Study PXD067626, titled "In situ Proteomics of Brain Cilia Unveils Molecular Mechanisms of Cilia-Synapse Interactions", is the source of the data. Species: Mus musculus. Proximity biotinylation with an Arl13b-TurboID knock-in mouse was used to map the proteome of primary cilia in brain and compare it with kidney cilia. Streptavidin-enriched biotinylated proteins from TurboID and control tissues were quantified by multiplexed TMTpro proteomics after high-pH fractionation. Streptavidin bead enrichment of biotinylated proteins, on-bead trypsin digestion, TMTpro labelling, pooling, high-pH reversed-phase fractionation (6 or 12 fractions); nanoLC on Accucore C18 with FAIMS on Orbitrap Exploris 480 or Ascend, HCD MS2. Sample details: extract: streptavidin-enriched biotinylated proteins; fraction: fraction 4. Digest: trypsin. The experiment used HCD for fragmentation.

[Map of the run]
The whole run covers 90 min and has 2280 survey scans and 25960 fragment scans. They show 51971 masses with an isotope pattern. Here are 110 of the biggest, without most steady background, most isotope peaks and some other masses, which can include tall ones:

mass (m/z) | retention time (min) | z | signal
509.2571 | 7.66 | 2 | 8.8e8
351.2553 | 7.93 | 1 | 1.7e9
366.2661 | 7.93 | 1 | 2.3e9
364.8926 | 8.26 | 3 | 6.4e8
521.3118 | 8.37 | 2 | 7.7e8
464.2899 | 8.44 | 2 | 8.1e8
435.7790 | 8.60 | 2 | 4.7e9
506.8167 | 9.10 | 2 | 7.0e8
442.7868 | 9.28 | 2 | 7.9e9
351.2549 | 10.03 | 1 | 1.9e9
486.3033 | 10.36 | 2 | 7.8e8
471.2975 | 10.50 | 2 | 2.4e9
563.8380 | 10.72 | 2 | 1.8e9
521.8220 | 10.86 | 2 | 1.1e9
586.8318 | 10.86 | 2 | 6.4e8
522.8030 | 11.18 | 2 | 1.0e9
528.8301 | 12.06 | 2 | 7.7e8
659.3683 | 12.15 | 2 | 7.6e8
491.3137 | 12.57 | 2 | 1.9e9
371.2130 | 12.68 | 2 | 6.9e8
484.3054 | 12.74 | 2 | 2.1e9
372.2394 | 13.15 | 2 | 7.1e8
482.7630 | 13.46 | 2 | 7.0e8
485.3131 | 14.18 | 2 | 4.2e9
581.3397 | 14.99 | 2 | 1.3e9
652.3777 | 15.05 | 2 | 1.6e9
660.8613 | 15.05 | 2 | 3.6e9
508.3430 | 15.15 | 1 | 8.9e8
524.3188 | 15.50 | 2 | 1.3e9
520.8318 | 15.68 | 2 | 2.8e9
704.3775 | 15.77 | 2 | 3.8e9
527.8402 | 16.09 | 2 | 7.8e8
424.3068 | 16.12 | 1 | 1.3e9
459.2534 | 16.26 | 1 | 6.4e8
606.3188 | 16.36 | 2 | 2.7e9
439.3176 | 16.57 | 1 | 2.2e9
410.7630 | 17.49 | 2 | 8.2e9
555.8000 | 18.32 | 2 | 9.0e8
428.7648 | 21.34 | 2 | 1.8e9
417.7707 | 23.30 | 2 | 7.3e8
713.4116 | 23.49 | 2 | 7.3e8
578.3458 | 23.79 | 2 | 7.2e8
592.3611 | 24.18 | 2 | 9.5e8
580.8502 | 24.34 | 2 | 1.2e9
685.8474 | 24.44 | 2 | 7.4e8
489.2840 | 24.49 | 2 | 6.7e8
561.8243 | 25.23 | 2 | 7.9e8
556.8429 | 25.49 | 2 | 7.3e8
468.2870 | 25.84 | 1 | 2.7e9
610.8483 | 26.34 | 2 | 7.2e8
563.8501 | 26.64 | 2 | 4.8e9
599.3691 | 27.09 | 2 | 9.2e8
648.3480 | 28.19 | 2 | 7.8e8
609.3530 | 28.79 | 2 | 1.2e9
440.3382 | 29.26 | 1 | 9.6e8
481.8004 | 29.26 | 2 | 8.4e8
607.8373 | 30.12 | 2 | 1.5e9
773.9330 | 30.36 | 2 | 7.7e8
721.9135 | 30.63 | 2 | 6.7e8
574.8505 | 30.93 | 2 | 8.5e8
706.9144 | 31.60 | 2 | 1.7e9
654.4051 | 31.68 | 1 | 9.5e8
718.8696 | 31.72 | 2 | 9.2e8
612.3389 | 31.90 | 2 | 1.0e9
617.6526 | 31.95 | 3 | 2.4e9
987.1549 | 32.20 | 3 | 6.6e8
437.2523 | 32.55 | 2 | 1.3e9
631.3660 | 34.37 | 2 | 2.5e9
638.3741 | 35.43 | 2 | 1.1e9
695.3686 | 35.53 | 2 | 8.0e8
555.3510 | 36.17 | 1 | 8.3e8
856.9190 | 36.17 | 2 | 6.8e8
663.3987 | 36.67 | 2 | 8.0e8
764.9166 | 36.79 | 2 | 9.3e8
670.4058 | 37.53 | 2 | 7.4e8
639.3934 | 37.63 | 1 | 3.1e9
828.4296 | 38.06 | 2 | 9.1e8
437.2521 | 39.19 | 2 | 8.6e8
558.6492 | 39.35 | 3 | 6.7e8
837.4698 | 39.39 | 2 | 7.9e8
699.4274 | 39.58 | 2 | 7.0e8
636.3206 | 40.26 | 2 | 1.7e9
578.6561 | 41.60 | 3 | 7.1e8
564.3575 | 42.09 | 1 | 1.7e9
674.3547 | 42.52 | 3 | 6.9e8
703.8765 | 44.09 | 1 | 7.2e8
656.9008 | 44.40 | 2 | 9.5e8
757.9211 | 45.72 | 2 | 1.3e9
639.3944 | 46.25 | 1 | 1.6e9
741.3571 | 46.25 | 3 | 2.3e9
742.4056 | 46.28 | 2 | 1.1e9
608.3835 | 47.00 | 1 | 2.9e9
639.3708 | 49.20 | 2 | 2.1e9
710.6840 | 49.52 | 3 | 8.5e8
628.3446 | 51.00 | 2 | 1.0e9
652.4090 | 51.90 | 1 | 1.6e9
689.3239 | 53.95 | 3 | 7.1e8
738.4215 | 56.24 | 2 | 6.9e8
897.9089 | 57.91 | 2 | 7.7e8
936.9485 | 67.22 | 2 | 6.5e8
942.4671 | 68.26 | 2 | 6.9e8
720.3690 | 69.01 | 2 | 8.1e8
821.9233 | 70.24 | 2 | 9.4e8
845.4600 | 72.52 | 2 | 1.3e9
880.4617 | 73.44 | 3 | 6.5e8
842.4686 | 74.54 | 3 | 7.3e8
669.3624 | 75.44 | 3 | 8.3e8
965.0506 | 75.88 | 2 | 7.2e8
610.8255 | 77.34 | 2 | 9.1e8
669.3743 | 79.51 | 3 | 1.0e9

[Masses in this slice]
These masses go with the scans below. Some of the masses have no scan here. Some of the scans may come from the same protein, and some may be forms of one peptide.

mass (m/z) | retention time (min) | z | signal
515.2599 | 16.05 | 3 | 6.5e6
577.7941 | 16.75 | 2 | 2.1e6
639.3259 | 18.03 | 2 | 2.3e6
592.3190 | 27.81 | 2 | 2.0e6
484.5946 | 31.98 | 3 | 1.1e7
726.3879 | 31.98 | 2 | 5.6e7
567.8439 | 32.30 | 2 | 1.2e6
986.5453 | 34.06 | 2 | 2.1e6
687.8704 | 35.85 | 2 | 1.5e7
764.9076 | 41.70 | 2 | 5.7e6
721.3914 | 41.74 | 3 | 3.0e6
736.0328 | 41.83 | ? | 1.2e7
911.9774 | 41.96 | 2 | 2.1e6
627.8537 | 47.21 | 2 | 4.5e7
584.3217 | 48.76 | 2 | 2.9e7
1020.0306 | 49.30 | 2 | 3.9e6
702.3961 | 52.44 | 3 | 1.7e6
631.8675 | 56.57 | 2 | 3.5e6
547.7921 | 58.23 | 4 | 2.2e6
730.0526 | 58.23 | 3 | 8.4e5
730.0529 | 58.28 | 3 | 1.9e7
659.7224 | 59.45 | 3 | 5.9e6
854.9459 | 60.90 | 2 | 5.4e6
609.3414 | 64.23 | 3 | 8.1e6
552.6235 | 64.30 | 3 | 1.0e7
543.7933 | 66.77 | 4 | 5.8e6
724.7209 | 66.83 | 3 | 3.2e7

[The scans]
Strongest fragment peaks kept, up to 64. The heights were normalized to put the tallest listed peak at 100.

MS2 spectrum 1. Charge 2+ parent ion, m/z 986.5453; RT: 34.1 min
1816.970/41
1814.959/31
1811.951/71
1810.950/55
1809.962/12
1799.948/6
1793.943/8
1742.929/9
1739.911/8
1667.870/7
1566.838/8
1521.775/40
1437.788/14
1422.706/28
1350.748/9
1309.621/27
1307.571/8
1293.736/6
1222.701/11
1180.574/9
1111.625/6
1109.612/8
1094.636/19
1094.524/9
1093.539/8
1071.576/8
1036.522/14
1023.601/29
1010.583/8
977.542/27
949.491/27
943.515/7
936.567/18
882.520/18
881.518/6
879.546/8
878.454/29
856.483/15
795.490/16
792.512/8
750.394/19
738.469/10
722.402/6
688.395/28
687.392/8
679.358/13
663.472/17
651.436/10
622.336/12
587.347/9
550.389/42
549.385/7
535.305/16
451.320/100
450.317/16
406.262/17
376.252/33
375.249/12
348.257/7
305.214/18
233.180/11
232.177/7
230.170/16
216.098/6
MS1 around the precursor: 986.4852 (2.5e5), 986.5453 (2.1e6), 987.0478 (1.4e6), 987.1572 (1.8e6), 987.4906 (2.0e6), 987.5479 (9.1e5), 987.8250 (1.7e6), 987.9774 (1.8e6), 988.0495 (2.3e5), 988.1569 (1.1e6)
Identified fragments: 451.320 y1+, 550.389 y2+, 1521.775 b13+, 878.454 b6+, 1023.601 y7+, 1422.706 b12+, 1309.621 b11+, 977.542 prec-H2O++, 949.491 b7+, 750.394 b5+, 1094.636 y8+, 305.214 tag ion, 936.567 y6+, 406.262 b1+, 663.472 y3+, 535.305 b2+, 1036.522 b8+, 1437.788 y12+, 679.358 b4+, 622.336 b3+, 1222.701 y9+, 1350.748 y11+, 1180.574 b10+, 1566.838 y13+, 879.546 y5+, 1093.539 b9+, 792.512 y4+, 722.402 a5+, 1293.736 y10+, 216.098 int. SGA
ID: [+304.2071]-TESGAQASGSELVK[+304.2071]
How sure: confident
From: Dedicator of cytokinesis protein 9 (Dock9, Q8BIK4)

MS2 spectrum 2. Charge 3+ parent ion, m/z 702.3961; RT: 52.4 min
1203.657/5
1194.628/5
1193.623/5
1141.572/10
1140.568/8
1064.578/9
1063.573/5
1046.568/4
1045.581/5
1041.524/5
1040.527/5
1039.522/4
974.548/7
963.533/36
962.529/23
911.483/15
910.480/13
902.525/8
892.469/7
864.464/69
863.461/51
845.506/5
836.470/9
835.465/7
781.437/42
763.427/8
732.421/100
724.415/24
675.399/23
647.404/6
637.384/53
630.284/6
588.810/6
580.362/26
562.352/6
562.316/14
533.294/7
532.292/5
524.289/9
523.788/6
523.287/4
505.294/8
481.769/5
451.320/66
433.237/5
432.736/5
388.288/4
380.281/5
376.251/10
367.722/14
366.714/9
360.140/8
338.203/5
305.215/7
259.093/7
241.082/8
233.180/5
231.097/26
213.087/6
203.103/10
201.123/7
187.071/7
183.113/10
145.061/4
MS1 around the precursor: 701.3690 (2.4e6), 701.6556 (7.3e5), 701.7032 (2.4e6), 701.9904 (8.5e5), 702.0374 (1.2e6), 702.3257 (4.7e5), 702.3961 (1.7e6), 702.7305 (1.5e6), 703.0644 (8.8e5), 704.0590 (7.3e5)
Identified fragments: 732.421 b4+, 451.320 y1+, 637.384 y3+, 580.362 y2+, 675.399 b3+, 367.722 y4++, 902.525 y6+, 305.215 tag ion, 974.548 b6+, 647.404 a3+, 562.352 y2-H2O+, 845.506 b5+, 1203.657 b9+, 1045.581 b7+
ID: [+304.2071]-LQEGLEAGTPAPGEK[+304.2071]
How sure: confident
From: Mediator of RNA polymerase II transcription subunit 24 (Med24, Q99K74)
Another precursor seems to contribute: [+304.2071]-AEGLGMVTEEGSGEK[+304.2071]/3 at m/z 701.37, with 505.294 b2+, 562.316 b3+, 724.415 y4+, 781.437 y5+, 863.461 b6+, 910.480 y6+, 962.529 b7+, 1039.522 y7+, 1063.573 b8+, 1140.568 y8+

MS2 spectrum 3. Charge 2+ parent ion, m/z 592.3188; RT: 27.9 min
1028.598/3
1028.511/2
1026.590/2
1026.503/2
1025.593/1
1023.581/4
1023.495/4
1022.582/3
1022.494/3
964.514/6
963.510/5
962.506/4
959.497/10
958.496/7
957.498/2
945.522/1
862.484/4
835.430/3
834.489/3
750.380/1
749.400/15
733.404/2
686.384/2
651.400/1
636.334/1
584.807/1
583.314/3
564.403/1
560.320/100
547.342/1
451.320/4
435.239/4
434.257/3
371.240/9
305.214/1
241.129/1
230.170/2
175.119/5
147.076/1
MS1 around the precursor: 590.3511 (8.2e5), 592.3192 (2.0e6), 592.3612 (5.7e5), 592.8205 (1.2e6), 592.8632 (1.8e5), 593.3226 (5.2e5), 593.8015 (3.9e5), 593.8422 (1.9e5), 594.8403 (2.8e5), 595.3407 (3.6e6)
Identified fragments: 560.320 prec-CH4SO++, 749.400 b4+, 371.240 y3-CH4SO+, 175.119 y1+, 435.239 y3+, 862.484 b5+, 834.489 a5+, 583.314 prec-H2O++, 434.257 b1+, 686.384 y6-CH4SO+, 305.214 tag ion, 945.522 b6-CH4SO+, 750.380 y6+, 547.342 b2+
ID: [+304.2071]-ELSDIM[+15.9949]R
How sure: confident
From: Dedicator of cytokinesis protein 9 (Dock9, Q8BIK4)

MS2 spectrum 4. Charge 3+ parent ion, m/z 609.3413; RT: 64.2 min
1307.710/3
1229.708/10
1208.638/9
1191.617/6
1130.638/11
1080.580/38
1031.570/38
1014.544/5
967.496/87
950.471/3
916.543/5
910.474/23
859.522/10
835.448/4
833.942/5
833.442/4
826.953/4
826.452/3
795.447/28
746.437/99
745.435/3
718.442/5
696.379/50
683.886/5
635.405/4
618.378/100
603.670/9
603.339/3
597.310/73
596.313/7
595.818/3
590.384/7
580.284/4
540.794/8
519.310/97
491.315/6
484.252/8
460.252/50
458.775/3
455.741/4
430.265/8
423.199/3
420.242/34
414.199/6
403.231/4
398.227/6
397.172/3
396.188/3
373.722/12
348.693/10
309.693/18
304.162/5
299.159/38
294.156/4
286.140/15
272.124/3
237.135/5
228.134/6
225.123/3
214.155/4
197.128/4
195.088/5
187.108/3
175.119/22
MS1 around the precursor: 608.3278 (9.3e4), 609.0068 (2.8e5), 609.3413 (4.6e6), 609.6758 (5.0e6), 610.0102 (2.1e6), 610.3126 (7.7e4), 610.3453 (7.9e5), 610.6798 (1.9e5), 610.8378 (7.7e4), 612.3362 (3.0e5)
Identified fragments: 618.378 b3+, 746.437 b4+, 519.310 b2+, 967.496 y9+, 597.310 y5+, 460.252 y4+, 696.379 y6+, 299.159 y5++, 1080.580 y10+, 1031.570 b7+, 420.242 b1+, 795.447 y7+, 910.474 y8+, 175.119 y1+, 286.140 int. LGD, 1130.638 b8+, 1229.708 b9+, 859.522 b5+, 348.693 y6++, 1208.638 y11+, 603.670 prec-NH3+++, 540.794 y10++, 484.252 y9++, 590.384 a3+, 596.313 y11-NH3++, 398.227 y7++, 1191.617 y11-NH3+, 414.199 int. QLGD, 228.134 int. VQ, 491.315 a2+, 195.088 int. HG, 1014.544 b7-NH3+, 304.162 y2+, 683.886 b10++, 718.442 a4+, 916.543 b6+, 237.135 int. VH, 580.284 y5-NH3+, 826.953 b13++ isotope, 403.231 y3+, 294.156 int. VHG, 455.741 y8++, 950.471 y9-NH3+, 423.199 int. HGVE, 603.339 prec-H2O+++, 595.818 y11-H2O++, 1307.710 y12+, 272.124 int. GDV, 826.452 b13++
ID: [+304.2071]-DVVQLGDVVHGVER
How sure: confident
From: NAD-dependent protein deacetylase sirtuin-3 (Sirt3, Q8R104)

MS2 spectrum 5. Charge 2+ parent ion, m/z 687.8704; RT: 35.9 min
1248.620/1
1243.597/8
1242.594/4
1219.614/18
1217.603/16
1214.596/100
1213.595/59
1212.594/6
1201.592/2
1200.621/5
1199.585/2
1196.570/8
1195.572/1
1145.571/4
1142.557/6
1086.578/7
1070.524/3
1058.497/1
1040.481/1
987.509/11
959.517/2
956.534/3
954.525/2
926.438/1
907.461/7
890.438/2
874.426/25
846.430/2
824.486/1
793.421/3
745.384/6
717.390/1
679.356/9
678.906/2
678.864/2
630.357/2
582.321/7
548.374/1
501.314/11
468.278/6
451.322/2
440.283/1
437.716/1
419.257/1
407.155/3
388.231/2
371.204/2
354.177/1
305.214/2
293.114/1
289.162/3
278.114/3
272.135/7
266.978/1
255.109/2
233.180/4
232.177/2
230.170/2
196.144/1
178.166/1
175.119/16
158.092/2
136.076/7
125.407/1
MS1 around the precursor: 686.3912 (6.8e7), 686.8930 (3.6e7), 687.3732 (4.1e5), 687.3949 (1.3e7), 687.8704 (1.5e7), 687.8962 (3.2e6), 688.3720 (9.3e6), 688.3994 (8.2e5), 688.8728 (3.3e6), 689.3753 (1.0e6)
Identified fragments: 874.426 b4+, 175.119 y1+, 501.314 y4+, 987.509 b5+, 679.356 prec-NH3++, 136.076 immonium Y, 582.321 b2+, 272.135 y2-NH3+, 1086.578 b6+, 907.461 y7+, 468.278 b1+, 745.384 b3+, 1200.621 b7+, 793.421 y6+, 289.162 y2+, 407.155 int. NYE, 846.430 a4+, 371.204 y3-NH3+, 305.214 tag ion, 890.438 y7-NH3+, 630.357 y5+, 959.517 a5+, 158.092 y1-NH3+, 388.231 y3+, 678.864 prec-H2O++, 440.283 a1+, 717.390 a3+
ID: [+304.2071]-YNYEIVNR
How sure: confident
From: Cytoplasmic dynein 1 heavy chain 1 (Dync1h1, Q9JHU4)

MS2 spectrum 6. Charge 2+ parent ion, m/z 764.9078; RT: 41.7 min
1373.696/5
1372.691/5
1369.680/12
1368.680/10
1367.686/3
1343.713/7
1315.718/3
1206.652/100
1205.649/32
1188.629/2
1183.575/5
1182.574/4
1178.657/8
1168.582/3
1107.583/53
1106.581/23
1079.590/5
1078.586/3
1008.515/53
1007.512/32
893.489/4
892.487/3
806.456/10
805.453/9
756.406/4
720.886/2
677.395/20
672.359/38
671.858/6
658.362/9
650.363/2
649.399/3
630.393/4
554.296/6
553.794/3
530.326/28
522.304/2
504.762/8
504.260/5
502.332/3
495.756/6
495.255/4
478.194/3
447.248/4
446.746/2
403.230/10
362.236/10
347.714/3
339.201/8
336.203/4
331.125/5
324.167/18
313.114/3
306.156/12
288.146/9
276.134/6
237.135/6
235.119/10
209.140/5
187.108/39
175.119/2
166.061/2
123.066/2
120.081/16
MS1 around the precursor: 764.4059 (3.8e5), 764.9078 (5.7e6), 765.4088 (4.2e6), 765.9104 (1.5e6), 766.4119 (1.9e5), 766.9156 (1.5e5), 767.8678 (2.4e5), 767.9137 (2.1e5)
Identified fragments: 187.108 y2+, 1007.512 b7+, 1205.649 b9+, 530.326 b3+, 1106.581 b8+, 677.395 b4+, 324.167 y3+, 120.081 immonium F, 306.156 y3-H2O+, 362.236 b1+, 805.453 b5+, 671.858 b10++, 331.125 int. QSD, 336.203 int. VVH, 649.399 a4+, 892.487 b6+, 502.332 a3+, 478.194 int. FQSD, 1078.586 a8+, 313.114 int. QSD-H2O, 1188.629 b9-NH3+, 522.304 y5+
ID: [+304.2071]-GPAFQSDVVHPA
How sure: confident
From: Autophagy-related protein 2 homolog B (Atg2b, Q80XK6)

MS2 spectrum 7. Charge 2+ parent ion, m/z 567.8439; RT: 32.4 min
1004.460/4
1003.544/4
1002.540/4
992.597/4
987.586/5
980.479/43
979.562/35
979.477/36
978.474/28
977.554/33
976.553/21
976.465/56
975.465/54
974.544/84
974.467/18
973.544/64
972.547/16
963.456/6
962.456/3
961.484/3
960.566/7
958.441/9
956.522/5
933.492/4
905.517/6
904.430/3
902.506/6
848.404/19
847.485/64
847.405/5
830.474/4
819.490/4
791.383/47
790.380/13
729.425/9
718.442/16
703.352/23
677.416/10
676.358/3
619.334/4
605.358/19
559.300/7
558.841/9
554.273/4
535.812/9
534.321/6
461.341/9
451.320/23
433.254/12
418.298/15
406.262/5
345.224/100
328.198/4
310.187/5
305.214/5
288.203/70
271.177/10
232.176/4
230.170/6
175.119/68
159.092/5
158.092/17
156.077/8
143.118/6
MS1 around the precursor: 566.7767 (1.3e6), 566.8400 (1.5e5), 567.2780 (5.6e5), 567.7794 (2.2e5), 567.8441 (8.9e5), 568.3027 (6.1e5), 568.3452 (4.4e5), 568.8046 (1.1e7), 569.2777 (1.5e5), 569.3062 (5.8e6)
Identified fragments: 288.203 y2+, 175.119 y1+, 847.485 b6+, 605.358 b4+, 158.092 y1-NH3+, 718.442 b5+, 271.177 y2-NH3+, 729.425 y7+, 558.841 prec-H2O++, 960.566 b7+, 534.321 b3+, 305.214 tag ion, 406.262 b1+, 819.490 a6+
ID: [+304.2071]-TGAALEIR
How sure: confident
From: Autophagy-related protein 2 homolog B (Atg2b, Q80XK6)

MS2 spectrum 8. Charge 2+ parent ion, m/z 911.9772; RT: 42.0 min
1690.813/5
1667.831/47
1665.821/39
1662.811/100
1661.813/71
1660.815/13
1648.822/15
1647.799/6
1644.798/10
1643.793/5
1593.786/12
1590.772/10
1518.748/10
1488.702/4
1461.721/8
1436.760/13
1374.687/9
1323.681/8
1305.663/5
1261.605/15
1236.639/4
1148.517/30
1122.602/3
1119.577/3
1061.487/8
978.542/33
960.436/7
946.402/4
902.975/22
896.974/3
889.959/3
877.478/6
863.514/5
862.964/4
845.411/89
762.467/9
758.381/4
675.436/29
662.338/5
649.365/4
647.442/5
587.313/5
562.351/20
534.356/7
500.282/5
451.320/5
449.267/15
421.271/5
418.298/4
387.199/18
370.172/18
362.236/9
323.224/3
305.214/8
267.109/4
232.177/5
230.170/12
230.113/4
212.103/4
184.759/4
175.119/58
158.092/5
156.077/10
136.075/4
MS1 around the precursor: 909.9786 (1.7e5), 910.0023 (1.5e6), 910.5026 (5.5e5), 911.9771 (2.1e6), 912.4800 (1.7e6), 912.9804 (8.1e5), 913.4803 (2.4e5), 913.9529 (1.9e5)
Identified fragments: 845.411 y8+, 175.119 y1+, 978.542 b7+, 1148.517 y11+, 675.436 b4+, 902.975 prec-H2O++, 562.351 b3+, 370.172 y3-NH3+, 387.199 y3+, 1648.822 b14+, 449.267 b2+, 1261.605 y12+, 1436.760 b12+, 362.236 b1+, 1374.687 y13+, 762.467 b5+, 1461.721 y14+, 1323.681 b11+, 1061.487 y10+, 305.214 tag ion, 960.436 y9+, 534.356 a3+, 647.442 a4+, 500.282 y4+, 863.514 b6+, 587.313 y5+, 158.092 y1-NH3+, 421.271 a2+, 1305.663 b11-H2O+, 758.381 y7+, 1236.639 b10+, 1122.602 b9+
ID: [+304.2071]-GSLISTDSGNSLPDR
How sure: confident
From: Dedicator of cytokinesis protein 9 (Dock9, Q8BIK4)

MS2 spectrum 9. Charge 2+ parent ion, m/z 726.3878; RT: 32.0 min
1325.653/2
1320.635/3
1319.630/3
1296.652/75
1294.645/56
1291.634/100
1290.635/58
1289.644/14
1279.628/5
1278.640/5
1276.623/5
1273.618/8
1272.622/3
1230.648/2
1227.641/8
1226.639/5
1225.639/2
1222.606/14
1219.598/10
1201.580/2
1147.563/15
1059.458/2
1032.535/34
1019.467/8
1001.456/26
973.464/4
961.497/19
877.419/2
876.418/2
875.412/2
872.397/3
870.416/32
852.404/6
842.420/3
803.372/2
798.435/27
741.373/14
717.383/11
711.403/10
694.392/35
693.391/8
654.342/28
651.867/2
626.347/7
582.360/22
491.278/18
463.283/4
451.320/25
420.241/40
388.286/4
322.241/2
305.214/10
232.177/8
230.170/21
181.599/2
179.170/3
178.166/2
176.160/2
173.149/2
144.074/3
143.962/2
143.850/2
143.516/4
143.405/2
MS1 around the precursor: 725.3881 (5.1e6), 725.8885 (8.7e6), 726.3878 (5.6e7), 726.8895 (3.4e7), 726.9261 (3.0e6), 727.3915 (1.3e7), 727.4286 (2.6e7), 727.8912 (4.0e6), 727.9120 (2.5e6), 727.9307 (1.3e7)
Identified fragments: 420.241 b1+, 1032.535 y6+, 870.416 b5+, 654.342 b3+, 798.435 y4+, 1001.456 b6+, 451.320 y1+, 582.360 y2+, 961.497 y5+, 491.278 b2+, 741.373 b4+, 717.383 prec-H2O++, 305.214 tag ion, 711.403 y3+, 693.391 y3-H2O+, 626.347 a3+, 852.404 b5-H2O+, 973.464 a6+, 463.283 a2+, 842.420 a5+
ID: [+304.2071]-DAYSEMK[+304.2071]
How sure: confident
From: Novel acetylcholine receptor chaperone (Tmem35a, Q9D328)

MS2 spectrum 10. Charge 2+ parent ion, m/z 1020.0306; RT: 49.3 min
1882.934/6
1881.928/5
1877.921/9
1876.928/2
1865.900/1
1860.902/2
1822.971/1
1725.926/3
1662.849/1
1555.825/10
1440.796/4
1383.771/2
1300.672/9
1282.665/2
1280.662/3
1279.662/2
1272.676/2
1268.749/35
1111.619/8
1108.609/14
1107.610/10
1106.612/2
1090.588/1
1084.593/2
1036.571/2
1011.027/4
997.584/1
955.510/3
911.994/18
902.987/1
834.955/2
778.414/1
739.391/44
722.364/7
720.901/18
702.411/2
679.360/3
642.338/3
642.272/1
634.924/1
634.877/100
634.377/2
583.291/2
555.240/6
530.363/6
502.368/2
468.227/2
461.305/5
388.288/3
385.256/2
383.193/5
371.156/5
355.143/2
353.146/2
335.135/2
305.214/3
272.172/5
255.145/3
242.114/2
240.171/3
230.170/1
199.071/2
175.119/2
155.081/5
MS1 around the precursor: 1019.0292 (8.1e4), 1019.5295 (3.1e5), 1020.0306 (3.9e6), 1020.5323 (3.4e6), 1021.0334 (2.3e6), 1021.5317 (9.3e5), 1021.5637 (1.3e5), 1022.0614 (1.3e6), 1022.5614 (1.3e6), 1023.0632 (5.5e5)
Identified fragments: 634.877 y8++, 739.391 y6+, 1268.749 y8+, 911.994 y14++, 720.901 y10++, 1555.825 y11+, 1300.672 b10+, 722.364 y6-NH3+, 530.363 int. PK[+304.2071], 555.240 int. PGIDGD, 383.193 int. PGID, 371.156 b4+, 272.172 y2+, 155.081 int. PG, 1011.027 prec-H2O++, 1440.796 y10+, 305.214 tag ion, 642.338 y5+, 1725.926 y13+, 955.510 y15++, 255.145 y2-NH3+, 353.146 b4-H2O+, 468.227 int. PPC[+57.0215]L, 175.119 y1+, 242.114 int. SPG, 1272.676 a10+, 502.368 int. PK[+304.2071]-CO, 355.143 int. PPC[+57.0215], 702.411 int. GDPK[+304.2071], 1383.771 y9+, 199.071 b2-H2O+, 385.256 y3+, 1282.665 b10-H2O+, 834.955 y12++, 902.987 y14-H2O++, 778.414 y11++, 1822.971 y14+, 997.584 int. PK[+304.2071]PPC[+57.0215]L
ID: [+42.0106]-SSPGIDGDPK[+304.2071]PPC[+57.0215]LPR
How sure: confident
From: F-box/LRR-repeat protein 16 (Fbxl16, A2RT62)

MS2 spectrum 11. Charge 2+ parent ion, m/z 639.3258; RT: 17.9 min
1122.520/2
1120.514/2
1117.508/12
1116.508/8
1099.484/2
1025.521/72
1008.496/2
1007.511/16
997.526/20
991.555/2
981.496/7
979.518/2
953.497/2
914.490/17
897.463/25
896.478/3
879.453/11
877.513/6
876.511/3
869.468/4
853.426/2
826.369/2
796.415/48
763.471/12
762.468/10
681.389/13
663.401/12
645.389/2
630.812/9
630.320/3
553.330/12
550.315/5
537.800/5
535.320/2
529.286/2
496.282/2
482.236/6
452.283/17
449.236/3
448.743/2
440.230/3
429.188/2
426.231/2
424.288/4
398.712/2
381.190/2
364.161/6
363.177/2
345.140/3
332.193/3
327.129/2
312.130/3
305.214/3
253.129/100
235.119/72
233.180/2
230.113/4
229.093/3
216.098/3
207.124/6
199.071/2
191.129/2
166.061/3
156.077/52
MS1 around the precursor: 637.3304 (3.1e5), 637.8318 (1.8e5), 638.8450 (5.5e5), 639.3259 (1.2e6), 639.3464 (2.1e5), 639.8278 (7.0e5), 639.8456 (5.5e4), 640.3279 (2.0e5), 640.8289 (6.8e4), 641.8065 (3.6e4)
Identified fragments: 253.129 y2+, 1025.521 b6+, 235.119 y2-H2O+, 156.077 y1+, 796.415 b4+, 897.463 b5+, 997.526 a6+, 452.283 b1+, 1007.511 b6-H2O+, 681.389 b3+, 553.330 b2+, 879.453 b5-H2O+, 630.812 prec-NH3++, 364.161 y3-NH3+, 482.236 y4+, 869.468 a5+, 424.288 a1+, 230.113 int. TQ, 630.320 prec-H2O++, 345.140 int. TQD, 305.214 tag ion, 363.177 y3-H2O+, 826.369 y7+, 535.320 b2-H2O+, 381.190 y3+, 1008.496 b6-NH3+, 327.129 int. TQD-H2O
ID: [+304.2071]-FTQDTQPH
How sure: confident
From: Cytoplasmic dynein 1 heavy chain 1 (Dync1h1, Q9JHU4)

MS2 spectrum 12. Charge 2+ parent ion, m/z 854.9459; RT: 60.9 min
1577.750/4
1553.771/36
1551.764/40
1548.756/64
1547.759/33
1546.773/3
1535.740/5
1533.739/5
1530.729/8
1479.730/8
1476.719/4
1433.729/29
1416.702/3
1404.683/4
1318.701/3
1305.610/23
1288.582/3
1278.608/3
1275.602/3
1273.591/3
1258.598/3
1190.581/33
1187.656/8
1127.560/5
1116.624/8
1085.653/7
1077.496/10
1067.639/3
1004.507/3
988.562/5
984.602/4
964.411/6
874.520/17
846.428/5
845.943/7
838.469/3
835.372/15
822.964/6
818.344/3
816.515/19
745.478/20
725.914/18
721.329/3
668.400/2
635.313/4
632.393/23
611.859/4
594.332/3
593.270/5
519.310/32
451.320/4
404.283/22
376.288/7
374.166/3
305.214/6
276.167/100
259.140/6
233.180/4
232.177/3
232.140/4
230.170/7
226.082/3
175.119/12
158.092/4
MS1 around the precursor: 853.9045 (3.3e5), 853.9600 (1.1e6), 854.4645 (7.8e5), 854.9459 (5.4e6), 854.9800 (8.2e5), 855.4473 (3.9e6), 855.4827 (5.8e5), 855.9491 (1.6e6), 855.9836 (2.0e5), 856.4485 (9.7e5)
Identified fragments: 276.167 y2+, 1190.581 y10+, 519.310 b2+, 1433.729 b10+, 632.393 b3+, 1305.610 y11+, 404.283 b1+, 745.478 b4+, 874.520 b5+, 835.372 y7+, 175.119 y1+, 1077.496 y9+, 1116.624 b7+, 1187.656 b8+, 376.288 a1+, 845.943 prec-H2O++, 259.140 y2-NH3+, 305.214 tag ion, 964.411 y8+, 988.562 b6+, 846.428 prec-NH3++, 593.270 y5+, 158.092 y1-NH3+, 1416.702 b10-NH3+, 721.329 y6+, 1318.701 b9+, 374.166 y3-NH3+, 818.344 y7-NH3+, 1288.582 y11-NH3+
ID: [+304.2071]-VDILENQAMDTR
How sure: confident
From: Glutathione S-transferase Mu 2 (Gstm2, P15626)

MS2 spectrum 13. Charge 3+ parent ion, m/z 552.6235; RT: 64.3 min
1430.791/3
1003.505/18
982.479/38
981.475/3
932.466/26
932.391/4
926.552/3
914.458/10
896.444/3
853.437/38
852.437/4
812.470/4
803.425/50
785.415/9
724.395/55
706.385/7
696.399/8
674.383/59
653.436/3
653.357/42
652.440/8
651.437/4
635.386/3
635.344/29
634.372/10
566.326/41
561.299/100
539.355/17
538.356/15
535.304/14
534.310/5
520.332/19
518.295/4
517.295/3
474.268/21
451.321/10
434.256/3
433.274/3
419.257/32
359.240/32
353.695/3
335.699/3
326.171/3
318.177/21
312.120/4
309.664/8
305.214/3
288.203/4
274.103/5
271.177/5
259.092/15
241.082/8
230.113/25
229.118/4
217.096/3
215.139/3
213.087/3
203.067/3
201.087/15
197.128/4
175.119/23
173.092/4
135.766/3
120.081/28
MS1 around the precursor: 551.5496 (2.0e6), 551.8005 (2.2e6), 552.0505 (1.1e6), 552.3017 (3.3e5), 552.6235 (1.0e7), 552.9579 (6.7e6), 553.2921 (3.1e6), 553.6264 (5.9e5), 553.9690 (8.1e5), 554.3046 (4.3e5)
Identified fragments: 561.299 y5+, 674.383 y6+, 724.395 b4+, 803.425 y7+, 653.357 b3+, 566.326 b2+, 982.479 b6+, 853.437 b5+, 359.240 y3+, 419.257 b1+, 635.344 b3-H2O+, 120.081 immonium F, 932.466 y8+, 175.119 y1+, 474.268 y4+, 1003.505 y9+, 259.092 int. EE, 201.087 int. AE, 914.458 y8-H2O+, 785.415 y7-H2O+, 696.399 a4+, 241.082 int. EE-H2O, 706.385 b4-H2O+, 274.103 int. SDA, 271.177 y2-NH3+, 173.092 int. AE-CO, 288.203 y2+, 203.067 int. SD, 305.214 tag ion
ID: [+304.2071]-NFSAEEISDAIR
How sure: confident
From: Cytoplasmic dynein 1 heavy chain 1 (Dync1h1, Q9JHU4)

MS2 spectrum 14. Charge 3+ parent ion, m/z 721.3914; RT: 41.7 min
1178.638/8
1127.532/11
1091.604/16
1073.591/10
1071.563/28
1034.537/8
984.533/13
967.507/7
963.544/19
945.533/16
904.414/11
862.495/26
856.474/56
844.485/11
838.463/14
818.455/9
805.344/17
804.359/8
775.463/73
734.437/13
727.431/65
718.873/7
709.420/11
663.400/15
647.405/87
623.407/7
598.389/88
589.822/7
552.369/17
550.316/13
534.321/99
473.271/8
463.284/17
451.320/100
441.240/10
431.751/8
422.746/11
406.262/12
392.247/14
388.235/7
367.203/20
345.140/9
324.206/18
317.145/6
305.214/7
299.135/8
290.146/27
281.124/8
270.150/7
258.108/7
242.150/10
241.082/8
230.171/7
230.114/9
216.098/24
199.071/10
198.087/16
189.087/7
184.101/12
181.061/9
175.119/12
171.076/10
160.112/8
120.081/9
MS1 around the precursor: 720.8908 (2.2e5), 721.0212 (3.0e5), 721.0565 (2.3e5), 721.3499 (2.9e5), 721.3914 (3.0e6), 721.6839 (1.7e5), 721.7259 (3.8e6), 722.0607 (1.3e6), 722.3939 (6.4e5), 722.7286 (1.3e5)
Identified fragments: 451.320 y1+, 534.321 b3+, 598.389 y2+, 647.405 b4+, 775.463 b5+, 727.431 y3+, 856.474 y4+, 1071.563 y6+, 862.495 b6+, 216.098 int. QS, 963.544 b7+, 463.284 b2+, 945.533 b7-H2O+, 1091.604 b8+, 198.087 int. QS-H2O, 392.247 b1+, 838.463 y4-H2O+, 984.533 y5+, 844.485 b6-H2O+, 709.420 y3-H2O+, 1073.591 b8-H2O+, 242.150 int. LQ, 171.076 int. ST-H2O, 230.114 int. TQ, 120.081 immonium F, 345.140 int. SQE, 1178.638 b9+, 299.135 int. QST-H2O, 258.108 int. QE, 305.214 tag ion, 967.507 y5-NH3+, 189.087 int. ST, 317.145 int. QST
ID: [+304.2071]-SAALQSTQSQEEFK[+304.2071]
How sure: confident
From: Axin interactor, dorsalization-associated protein (Aida, Q8C4Q6)

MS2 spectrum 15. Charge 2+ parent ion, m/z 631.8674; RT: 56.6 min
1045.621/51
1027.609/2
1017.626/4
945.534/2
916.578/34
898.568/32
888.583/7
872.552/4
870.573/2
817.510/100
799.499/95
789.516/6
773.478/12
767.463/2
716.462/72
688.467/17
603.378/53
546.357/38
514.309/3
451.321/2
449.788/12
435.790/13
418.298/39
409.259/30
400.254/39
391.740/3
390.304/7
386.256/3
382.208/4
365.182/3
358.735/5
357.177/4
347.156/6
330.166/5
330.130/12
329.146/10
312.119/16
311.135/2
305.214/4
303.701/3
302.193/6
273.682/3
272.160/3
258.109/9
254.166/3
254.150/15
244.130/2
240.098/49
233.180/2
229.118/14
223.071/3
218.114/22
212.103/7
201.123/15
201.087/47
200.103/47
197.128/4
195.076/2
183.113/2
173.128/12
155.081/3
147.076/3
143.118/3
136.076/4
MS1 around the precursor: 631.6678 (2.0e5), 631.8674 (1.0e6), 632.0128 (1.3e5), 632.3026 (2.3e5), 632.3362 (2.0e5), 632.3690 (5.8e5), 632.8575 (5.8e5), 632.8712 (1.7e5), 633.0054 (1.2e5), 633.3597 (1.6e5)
Identified fragments: 817.510 b5+, 799.499 b5-H2O+, 716.462 b4+, 603.378 b3+, 1045.621 b7+, 240.098 int. EQ-H2O, 200.103 y2-H2O+, 201.087 y2-NH3+, 418.298 b1+, 546.357 b2+, 916.578 b6+, 898.568 b6-H2O+, 218.114 y2+, 688.467 a4+, 201.123 int. TV, 254.150 int. GLT-H2O, 229.118 int. VE, 173.128 int. TV-CO, 330.130 y3-NH3+, 329.146 y3-H2O+, 258.109 int. EQ, 888.583 a6+, 390.304 a1+, 347.156 y3+, 789.516 a5+, 330.166 int. TVE, 305.214 tag ion, 357.177 int. VEQ, 1017.626 a7+, 272.160 int. GLT, 1027.609 b7-H2O+, 183.113 int. TV-H2O
ID: [+304.2071]-IQGLTVEQA
How sure: confident
From: Cytoplasmic dynein 1 heavy chain 1 (Dync1h1, Q9JHU4)

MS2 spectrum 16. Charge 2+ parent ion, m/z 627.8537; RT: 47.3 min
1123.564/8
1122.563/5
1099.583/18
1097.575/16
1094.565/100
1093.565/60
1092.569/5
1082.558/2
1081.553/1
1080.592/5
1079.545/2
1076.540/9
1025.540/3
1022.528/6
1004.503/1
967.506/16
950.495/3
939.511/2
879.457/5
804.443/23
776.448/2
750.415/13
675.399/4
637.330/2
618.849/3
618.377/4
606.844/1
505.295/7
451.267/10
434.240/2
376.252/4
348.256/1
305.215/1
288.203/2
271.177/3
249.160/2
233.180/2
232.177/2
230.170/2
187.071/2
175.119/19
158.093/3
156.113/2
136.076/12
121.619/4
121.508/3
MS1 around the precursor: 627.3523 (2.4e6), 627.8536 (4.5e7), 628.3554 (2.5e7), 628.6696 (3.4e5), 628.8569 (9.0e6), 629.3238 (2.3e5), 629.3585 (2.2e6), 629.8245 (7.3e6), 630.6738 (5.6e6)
Identified fragments: 804.443 b5+, 175.119 y1+, 967.506 b6+, 750.415 y6+, 136.076 immonium Y, 451.267 y3+, 505.295 b2+, 879.457 y7+, 1080.592 b7+, 376.252 b1+, 675.399 b4+, 618.377 b3+, 271.177 y2-NH3+, 618.849 prec-H2O++, 158.093 y1-NH3+, 939.511 a6+, 637.330 y5+, 776.448 a5+, 434.240 y3-NH3+, 288.203 y2+, 348.256 a1+, 305.215 tag ion
ID: [+304.2071]-AELGEYIR
How sure: confident
From: Cytoplasmic dynein 1 heavy chain 1 (Dync1h1, Q9JHU4)

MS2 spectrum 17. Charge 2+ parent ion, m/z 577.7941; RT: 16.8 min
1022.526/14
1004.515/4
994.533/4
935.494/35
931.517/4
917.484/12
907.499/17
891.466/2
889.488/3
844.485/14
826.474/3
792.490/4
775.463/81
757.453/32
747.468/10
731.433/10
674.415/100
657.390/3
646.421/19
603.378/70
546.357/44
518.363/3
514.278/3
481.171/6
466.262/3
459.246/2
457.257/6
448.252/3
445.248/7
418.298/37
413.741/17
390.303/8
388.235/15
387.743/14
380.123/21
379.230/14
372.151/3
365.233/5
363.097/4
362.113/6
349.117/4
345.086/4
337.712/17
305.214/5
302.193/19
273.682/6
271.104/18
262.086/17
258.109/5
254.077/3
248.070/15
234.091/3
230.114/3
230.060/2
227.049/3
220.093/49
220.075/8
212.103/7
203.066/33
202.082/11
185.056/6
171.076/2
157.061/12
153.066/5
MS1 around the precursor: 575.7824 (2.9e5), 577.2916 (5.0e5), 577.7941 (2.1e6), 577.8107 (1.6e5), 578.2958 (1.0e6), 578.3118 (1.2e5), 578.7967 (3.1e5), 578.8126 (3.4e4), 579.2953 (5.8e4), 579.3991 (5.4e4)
Identified fragments: 674.415 b4+, 775.463 b5+, 603.378 b3+, 220.093 y2+, 546.357 b2+, 418.298 b1+, 935.494 b6+, 203.066 y2-NH3+, 757.453 b5-H2O+, 380.123 y3+, 646.421 a4+, 907.499 a6+, 262.086 int. TC[+57.0215], 248.070 int. C[+57.0215]S, 1022.526 b7+, 917.484 b6-H2O+, 202.082 y2-H2O+, 747.468 a5+, 220.075 int. C[+57.0215]S-CO, 390.303 a1+, 212.103 int. GAT-H2O, 362.113 y3-H2O+, 481.171 y4+, 305.214 tag ion, 363.097 y3-NH3+, 349.117 int. TC[+57.0215]S, 1004.515 b7-H2O+, 994.533 a7+, 657.390 b4-NH3+, 234.091 int. TC[+57.0215]-CO, 230.114 int. GAT, 518.363 a2+, 230.060 int. C[+57.0215]S-H2O
ID: [+304.2071]-LQGATC[+57.0215]SN
How sure: confident
From: Cytoplasmic dynein 1 heavy chain 1 (Dync1h1, Q9JHU4)

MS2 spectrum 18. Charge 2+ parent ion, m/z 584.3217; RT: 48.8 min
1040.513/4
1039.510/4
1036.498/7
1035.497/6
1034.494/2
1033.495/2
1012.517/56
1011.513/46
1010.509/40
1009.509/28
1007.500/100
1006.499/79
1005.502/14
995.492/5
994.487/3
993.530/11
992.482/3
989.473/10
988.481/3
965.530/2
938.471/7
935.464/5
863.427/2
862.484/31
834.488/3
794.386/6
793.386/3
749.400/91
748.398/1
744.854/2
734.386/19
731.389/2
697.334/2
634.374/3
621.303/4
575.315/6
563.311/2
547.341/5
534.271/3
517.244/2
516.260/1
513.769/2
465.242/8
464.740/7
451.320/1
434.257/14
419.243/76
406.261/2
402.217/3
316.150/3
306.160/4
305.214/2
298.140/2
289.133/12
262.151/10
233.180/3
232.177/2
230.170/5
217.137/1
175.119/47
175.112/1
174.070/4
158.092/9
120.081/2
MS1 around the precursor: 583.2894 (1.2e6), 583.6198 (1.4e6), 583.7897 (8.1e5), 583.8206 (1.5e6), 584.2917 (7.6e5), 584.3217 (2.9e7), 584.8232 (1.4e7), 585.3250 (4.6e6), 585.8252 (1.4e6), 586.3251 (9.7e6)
Compared with scan 3, the neutral mass is about 15.99 Da lighter. The peaks in common include scan 3's b1+, b2+, b4+, b5+ and y1+. Moved by the same mass: scan 3's y3+ to 419.243, y6+ to 734.386.
Identified fragments: 749.400 b4+, 419.243 y3+, 175.119 y1+, 862.484 b5+, 734.386 y6+, 434.257 b1+, 289.133 y2-NH3+, 993.530 b6+, 158.092 y1-NH3+, 575.315 prec-H2O++, 547.341 b2+, 306.160 y2+, 621.303 y5+, 634.374 b3+, 534.271 y4+, 316.150 int. LSD, 402.217 y3-NH3+, 834.488 a5+, 731.389 b4-H2O+, 305.214 tag ion, 965.530 a6+, 517.244 y4-NH3+, 298.140 int. LSD-H2O, 406.261 a1+, 516.260 y4-H2O+
ID: [+304.2071]-ELSDIMR
How sure: confident
From: Dedicator of cytokinesis protein 9 (Dock9, Q8BIK4)

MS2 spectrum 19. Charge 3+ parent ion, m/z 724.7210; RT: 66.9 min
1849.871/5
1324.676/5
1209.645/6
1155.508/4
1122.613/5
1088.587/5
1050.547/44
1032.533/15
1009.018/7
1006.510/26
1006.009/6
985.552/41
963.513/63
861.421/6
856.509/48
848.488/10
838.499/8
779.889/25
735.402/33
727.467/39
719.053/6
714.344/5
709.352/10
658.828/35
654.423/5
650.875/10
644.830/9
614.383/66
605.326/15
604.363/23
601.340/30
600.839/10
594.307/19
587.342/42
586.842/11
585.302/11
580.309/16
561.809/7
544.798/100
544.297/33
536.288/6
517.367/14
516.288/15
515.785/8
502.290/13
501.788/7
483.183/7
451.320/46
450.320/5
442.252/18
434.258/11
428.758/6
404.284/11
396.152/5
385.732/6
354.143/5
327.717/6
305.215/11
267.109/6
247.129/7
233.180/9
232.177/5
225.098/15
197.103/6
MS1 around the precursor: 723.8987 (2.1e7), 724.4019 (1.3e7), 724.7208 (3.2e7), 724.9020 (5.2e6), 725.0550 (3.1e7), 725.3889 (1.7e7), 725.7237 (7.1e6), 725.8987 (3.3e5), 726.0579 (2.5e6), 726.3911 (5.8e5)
Identified fragments: 614.383 y2+, 963.513 b6+, 856.509 y4+, 451.320 y1+, 1050.547 b7+, 985.552 y5+, 727.467 y3+, 658.828 b9++, 735.402 b4+, 779.889 b11++, 604.363 b3+, 594.307 b8++, 580.309 y12+++, 605.326 y7++, 225.098 int. SH, 1032.533 b7-H2O+, 434.258 b1+, 585.302 b8-H2O++, 305.215 tag ion, 848.488 b5+, 838.499 y4-H2O+, 483.183 int. SHEE, 561.809 y6++, 861.421 b12++, 428.758 y4++, 1209.645 y7+, 267.109 int. HE, 719.053 prec-NH3+++, 197.103 int. SH-CO, 396.152 int. HEE, 1122.613 y6+, 1324.676 y8+, 354.143 int. SHE, 714.344 b10-H2O++
ID: [+304.2071]-EGLMLDSHEELYK[+304.2071]
How sure: confident
From: Cytoplasmic dynein 1 heavy chain 1 (Dync1h1, Q9JHU4)

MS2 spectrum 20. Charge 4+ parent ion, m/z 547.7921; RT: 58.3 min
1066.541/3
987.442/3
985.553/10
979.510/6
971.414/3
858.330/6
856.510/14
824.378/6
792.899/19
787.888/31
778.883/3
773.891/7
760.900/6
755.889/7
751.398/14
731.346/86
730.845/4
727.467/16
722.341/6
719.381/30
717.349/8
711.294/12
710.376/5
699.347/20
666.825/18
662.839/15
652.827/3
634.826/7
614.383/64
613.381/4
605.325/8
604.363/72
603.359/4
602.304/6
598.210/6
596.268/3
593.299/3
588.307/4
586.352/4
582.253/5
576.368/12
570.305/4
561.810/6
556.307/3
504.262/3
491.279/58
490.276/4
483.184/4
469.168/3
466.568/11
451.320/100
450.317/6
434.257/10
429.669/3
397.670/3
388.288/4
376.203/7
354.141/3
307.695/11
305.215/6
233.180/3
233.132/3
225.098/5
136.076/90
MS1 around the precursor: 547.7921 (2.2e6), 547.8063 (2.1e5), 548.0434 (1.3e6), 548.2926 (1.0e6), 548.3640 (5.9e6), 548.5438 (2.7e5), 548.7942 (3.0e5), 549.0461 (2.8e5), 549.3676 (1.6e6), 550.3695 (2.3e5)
Relative to scan 19, this peptide measures about 16.00 Da heavier. Shared peaks include scan 19's b3+, y1+, y2+, y3+, y4+, y5+, y6++ and y7++. Moved by the same mass, divided by the ion's charge: scan 19's b4+ to 751.398, b6+ to 979.510, b7+ to 1066.541, b8++ to 602.304, b9++ to 666.825.
Identified fragments: 451.320 y1+, 136.076 immonium Y, 731.346 b10++, 604.363 b3+, 614.383 y2+, 491.279 b2+, 787.888 b11++, 719.381 y9++, 792.899 y10++, 666.825 b9++, 727.467 y3+, 662.839 y8++, 751.398 b4+, 856.510 y4+, 576.368 a3+, 307.695 y2++, 985.553 y5+, 434.257 b1+, 605.325 y7++, 305.215 tag ion, 561.810 y6++, 760.900 y10-CH4SO++, 602.304 b8++, 979.510 b6+, 722.341 b10-H2O++, 710.376 y9-H2O++, 225.098 int. SH, 483.184 int. SHEE, 586.352 b3-H2O+, 1066.541 b7+, 469.168 int. DSHE, 593.299 b8-H2O++, 354.141 int. SHE, 778.883 b11-H2O++
ID: [+304.2071]-EGLM[+15.9949]LDSHEELYK[+304.2071]
How sure: confident
From: Cytoplasmic dynein 1 heavy chain 1 (Dync1h1, Q9JHU4)

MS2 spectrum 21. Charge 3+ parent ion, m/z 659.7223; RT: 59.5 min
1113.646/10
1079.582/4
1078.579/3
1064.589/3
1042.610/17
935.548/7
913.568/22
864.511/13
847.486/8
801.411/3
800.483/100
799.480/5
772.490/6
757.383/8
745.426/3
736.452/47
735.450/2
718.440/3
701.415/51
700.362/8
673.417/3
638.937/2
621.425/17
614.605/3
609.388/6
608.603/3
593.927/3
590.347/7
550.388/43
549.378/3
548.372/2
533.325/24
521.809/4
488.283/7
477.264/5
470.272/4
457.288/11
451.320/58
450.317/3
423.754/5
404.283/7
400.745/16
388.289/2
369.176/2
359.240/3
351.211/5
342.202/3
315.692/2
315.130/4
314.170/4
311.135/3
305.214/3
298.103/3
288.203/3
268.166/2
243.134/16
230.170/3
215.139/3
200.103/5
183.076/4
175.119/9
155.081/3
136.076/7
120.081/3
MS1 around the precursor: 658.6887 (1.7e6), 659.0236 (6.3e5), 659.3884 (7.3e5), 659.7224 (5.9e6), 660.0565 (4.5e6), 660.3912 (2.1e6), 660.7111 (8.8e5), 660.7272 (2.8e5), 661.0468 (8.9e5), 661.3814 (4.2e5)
Identified fragments: 800.483 b5+, 451.320 y1+, 701.415 b4+, 736.452 y4+, 550.388 y2+, 533.325 b2+, 913.568 b6+, 621.425 y3+, 1042.610 b7+, 243.134 int. IE, 864.511 y5+, 1113.646 b8+, 847.486 y5-NH3+, 404.283 b1+, 935.548 y6+, 772.490 a5+, 200.103 int. AQ, 315.130 int. AQN[+0.9840], 314.170 int. IEA, 1064.589 y7+, 342.202 int. VIE, 215.139 int. IE-CO, 718.440 y4-H2O+, 305.214 tag ion, 673.417 a4+, 268.166 int. PAV
ID: [+304.2071]-VEPAVIEAQN[+0.9840]AVK[+304.2071]
How sure: confident
From: Cytoplasmic dynein 1 heavy chain 1 (Dync1h1, Q9JHU4)

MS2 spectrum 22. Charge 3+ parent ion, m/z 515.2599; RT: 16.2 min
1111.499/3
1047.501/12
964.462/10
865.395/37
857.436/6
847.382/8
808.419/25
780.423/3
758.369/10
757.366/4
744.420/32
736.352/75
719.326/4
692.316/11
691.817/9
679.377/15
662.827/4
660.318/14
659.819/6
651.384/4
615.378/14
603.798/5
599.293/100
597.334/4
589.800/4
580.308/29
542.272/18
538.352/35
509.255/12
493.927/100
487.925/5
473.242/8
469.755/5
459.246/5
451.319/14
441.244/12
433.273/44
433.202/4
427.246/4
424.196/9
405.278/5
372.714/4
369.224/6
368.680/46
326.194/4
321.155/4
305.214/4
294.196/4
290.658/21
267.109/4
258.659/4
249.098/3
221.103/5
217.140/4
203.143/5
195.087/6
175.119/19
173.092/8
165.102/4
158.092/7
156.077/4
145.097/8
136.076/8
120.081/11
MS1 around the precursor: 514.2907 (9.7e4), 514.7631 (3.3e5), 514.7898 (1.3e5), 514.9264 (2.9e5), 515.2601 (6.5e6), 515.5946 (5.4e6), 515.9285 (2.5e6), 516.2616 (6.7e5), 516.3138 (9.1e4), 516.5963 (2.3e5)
Identified fragments: 493.927 prec-CH4SO+++, 599.293 y5+, 736.352 y6+, 368.680 y6++, 433.273 b1+, 865.395 y7+, 744.420 b4-CH4SO+, 580.308 b2+, 808.419 b4+, 175.119 y1+, 542.272 y4+, 679.377 b3+, 615.378 b3-CH4SO+, 509.255 prec-H2O+++, 1047.501 y9-CH4SO+, 120.081 immonium F, 964.462 y8+, 424.196 y7-H2O++, 473.242 b5++, 136.076 immonium Y, 847.382 y7-H2O+, 158.092 y1-NH3+, 195.087 int. HG, 603.798 b8++, 405.278 a1+, 651.384 a3+, 719.326 y6-NH3+, 305.214 tag ion, 267.109 int. EH, 433.202 y7++, 321.155 y2-NH3+, 780.423 a4+, 1111.499 y9+, 249.098 int. EH-H2O
ID: [+304.2071]-QM[+15.9949]VEHGGFYR
How sure: confident
From: Cytoplasmic dynein 1 heavy chain 1 (Dync1h1, Q9JHU4)

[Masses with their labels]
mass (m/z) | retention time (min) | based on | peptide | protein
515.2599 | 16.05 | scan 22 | [+304.2071]-QM[+15.9949]VEHGGFYR | Dync1h1
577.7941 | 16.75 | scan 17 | [+304.2071]-LQGATC[+57.0215]SN | Dync1h1
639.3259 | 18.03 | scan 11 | [+304.2071]-FTQDTQPH | Dync1h1
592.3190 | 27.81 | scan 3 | [+304.2071]-ELSDIM[+15.9949]R | Dock9
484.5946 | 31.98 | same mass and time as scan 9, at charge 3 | [+304.2071]-DAYSEMK[+304.2071] | Tmem35a
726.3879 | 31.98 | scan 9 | [+304.2071]-DAYSEMK[+304.2071] | Tmem35a
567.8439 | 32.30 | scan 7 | [+304.2071]-TGAALEIR | Atg2b
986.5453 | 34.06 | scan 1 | [+304.2071]-TESGAQASGSELVK[+304.2071] | Dock9
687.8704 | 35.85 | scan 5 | [+304.2071]-YNYEIVNR | Dync1h1
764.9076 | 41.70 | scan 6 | [+304.2071]-GPAFQSDVVHPA | Atg2b
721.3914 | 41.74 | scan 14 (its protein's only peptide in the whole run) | [+304.2071]-SAALQSTQSQEEFK[+304.2071] | Aida (rests on one peptide)
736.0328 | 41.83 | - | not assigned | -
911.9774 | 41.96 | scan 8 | [+304.2071]-GSLISTDSGNSLPDR | Dock9
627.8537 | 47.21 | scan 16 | [+304.2071]-AELGEYIR | Dync1h1
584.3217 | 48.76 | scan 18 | [+304.2071]-ELSDIMR | Dock9
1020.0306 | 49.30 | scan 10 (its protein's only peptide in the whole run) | [+42.0106]-SSPGIDGDPK[+304.2071]PPC[+57.0215]LPR | Fbxl16 (rests on one peptide)
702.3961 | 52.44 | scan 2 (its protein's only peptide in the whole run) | [+304.2071]-LQEGLEAGTPAPGEK[+304.2071] | Med24 (rests on one peptide)
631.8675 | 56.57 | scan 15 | [+304.2071]-IQGLTVEQA | Dync1h1
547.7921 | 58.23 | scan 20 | [+304.2071]-EGLM[+15.9949]LDSHEELYK[+304.2071] | Dync1h1
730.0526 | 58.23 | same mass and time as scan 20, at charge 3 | [+304.2071]-EGLM[+15.9949]LDSHEELYK[+304.2071] | Dync1h1
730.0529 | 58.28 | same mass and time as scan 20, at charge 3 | [+304.2071]-EGLM[+15.9949]LDSHEELYK[+304.2071] | Dync1h1
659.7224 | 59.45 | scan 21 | [+304.2071]-VEPAVIEAQN[+0.9840]AVK[+304.2071] | Dync1h1
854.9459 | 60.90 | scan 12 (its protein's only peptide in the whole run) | [+304.2071]-VDILENQAMDTR | Gstm2 (rests on one peptide)
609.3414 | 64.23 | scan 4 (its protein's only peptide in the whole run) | [+304.2071]-DVVQLGDVVHGVER | Sirt3 (rests on one peptide)
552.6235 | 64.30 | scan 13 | [+304.2071]-NFSAEEISDAIR | Dync1h1
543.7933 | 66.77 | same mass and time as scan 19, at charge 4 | [+304.2071]-EGLMLDSHEELYK[+304.2071] | Dync1h1
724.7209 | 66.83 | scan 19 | [+304.2071]-EGLMLDSHEELYK[+304.2071] | Dync1h1

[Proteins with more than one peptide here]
- Scans 1, 3, 8 and 18: 3 peptides of Dedicator of cytokinesis protein 9 (Dock9, Q8BIK4). These scans cover residues 847-860, 1263-1277 and 2045-2051 of its 2055 residues.
- Scans 5, 11, 13, 15, 16, 17, 19, 20, 21 and 22: 9 peptides of Cytoplasmic dynein 1 heavy chain 1 (Dync1h1, Q9JHU4). These scans cover residues 2510-2517, 2683-2692, 2782-2789, 3038-3050, 3283-3295, 3351-3362, 3375-3382, 3922-3930 and 4563-4570 of its 4644 residues.
- Scans 6 and 7: 2 peptides of Autophagy-related protein 2 homolog B (Atg2b, Q80XK6). These scans cover residues 184-191 and 472-483 of its 2075 residues.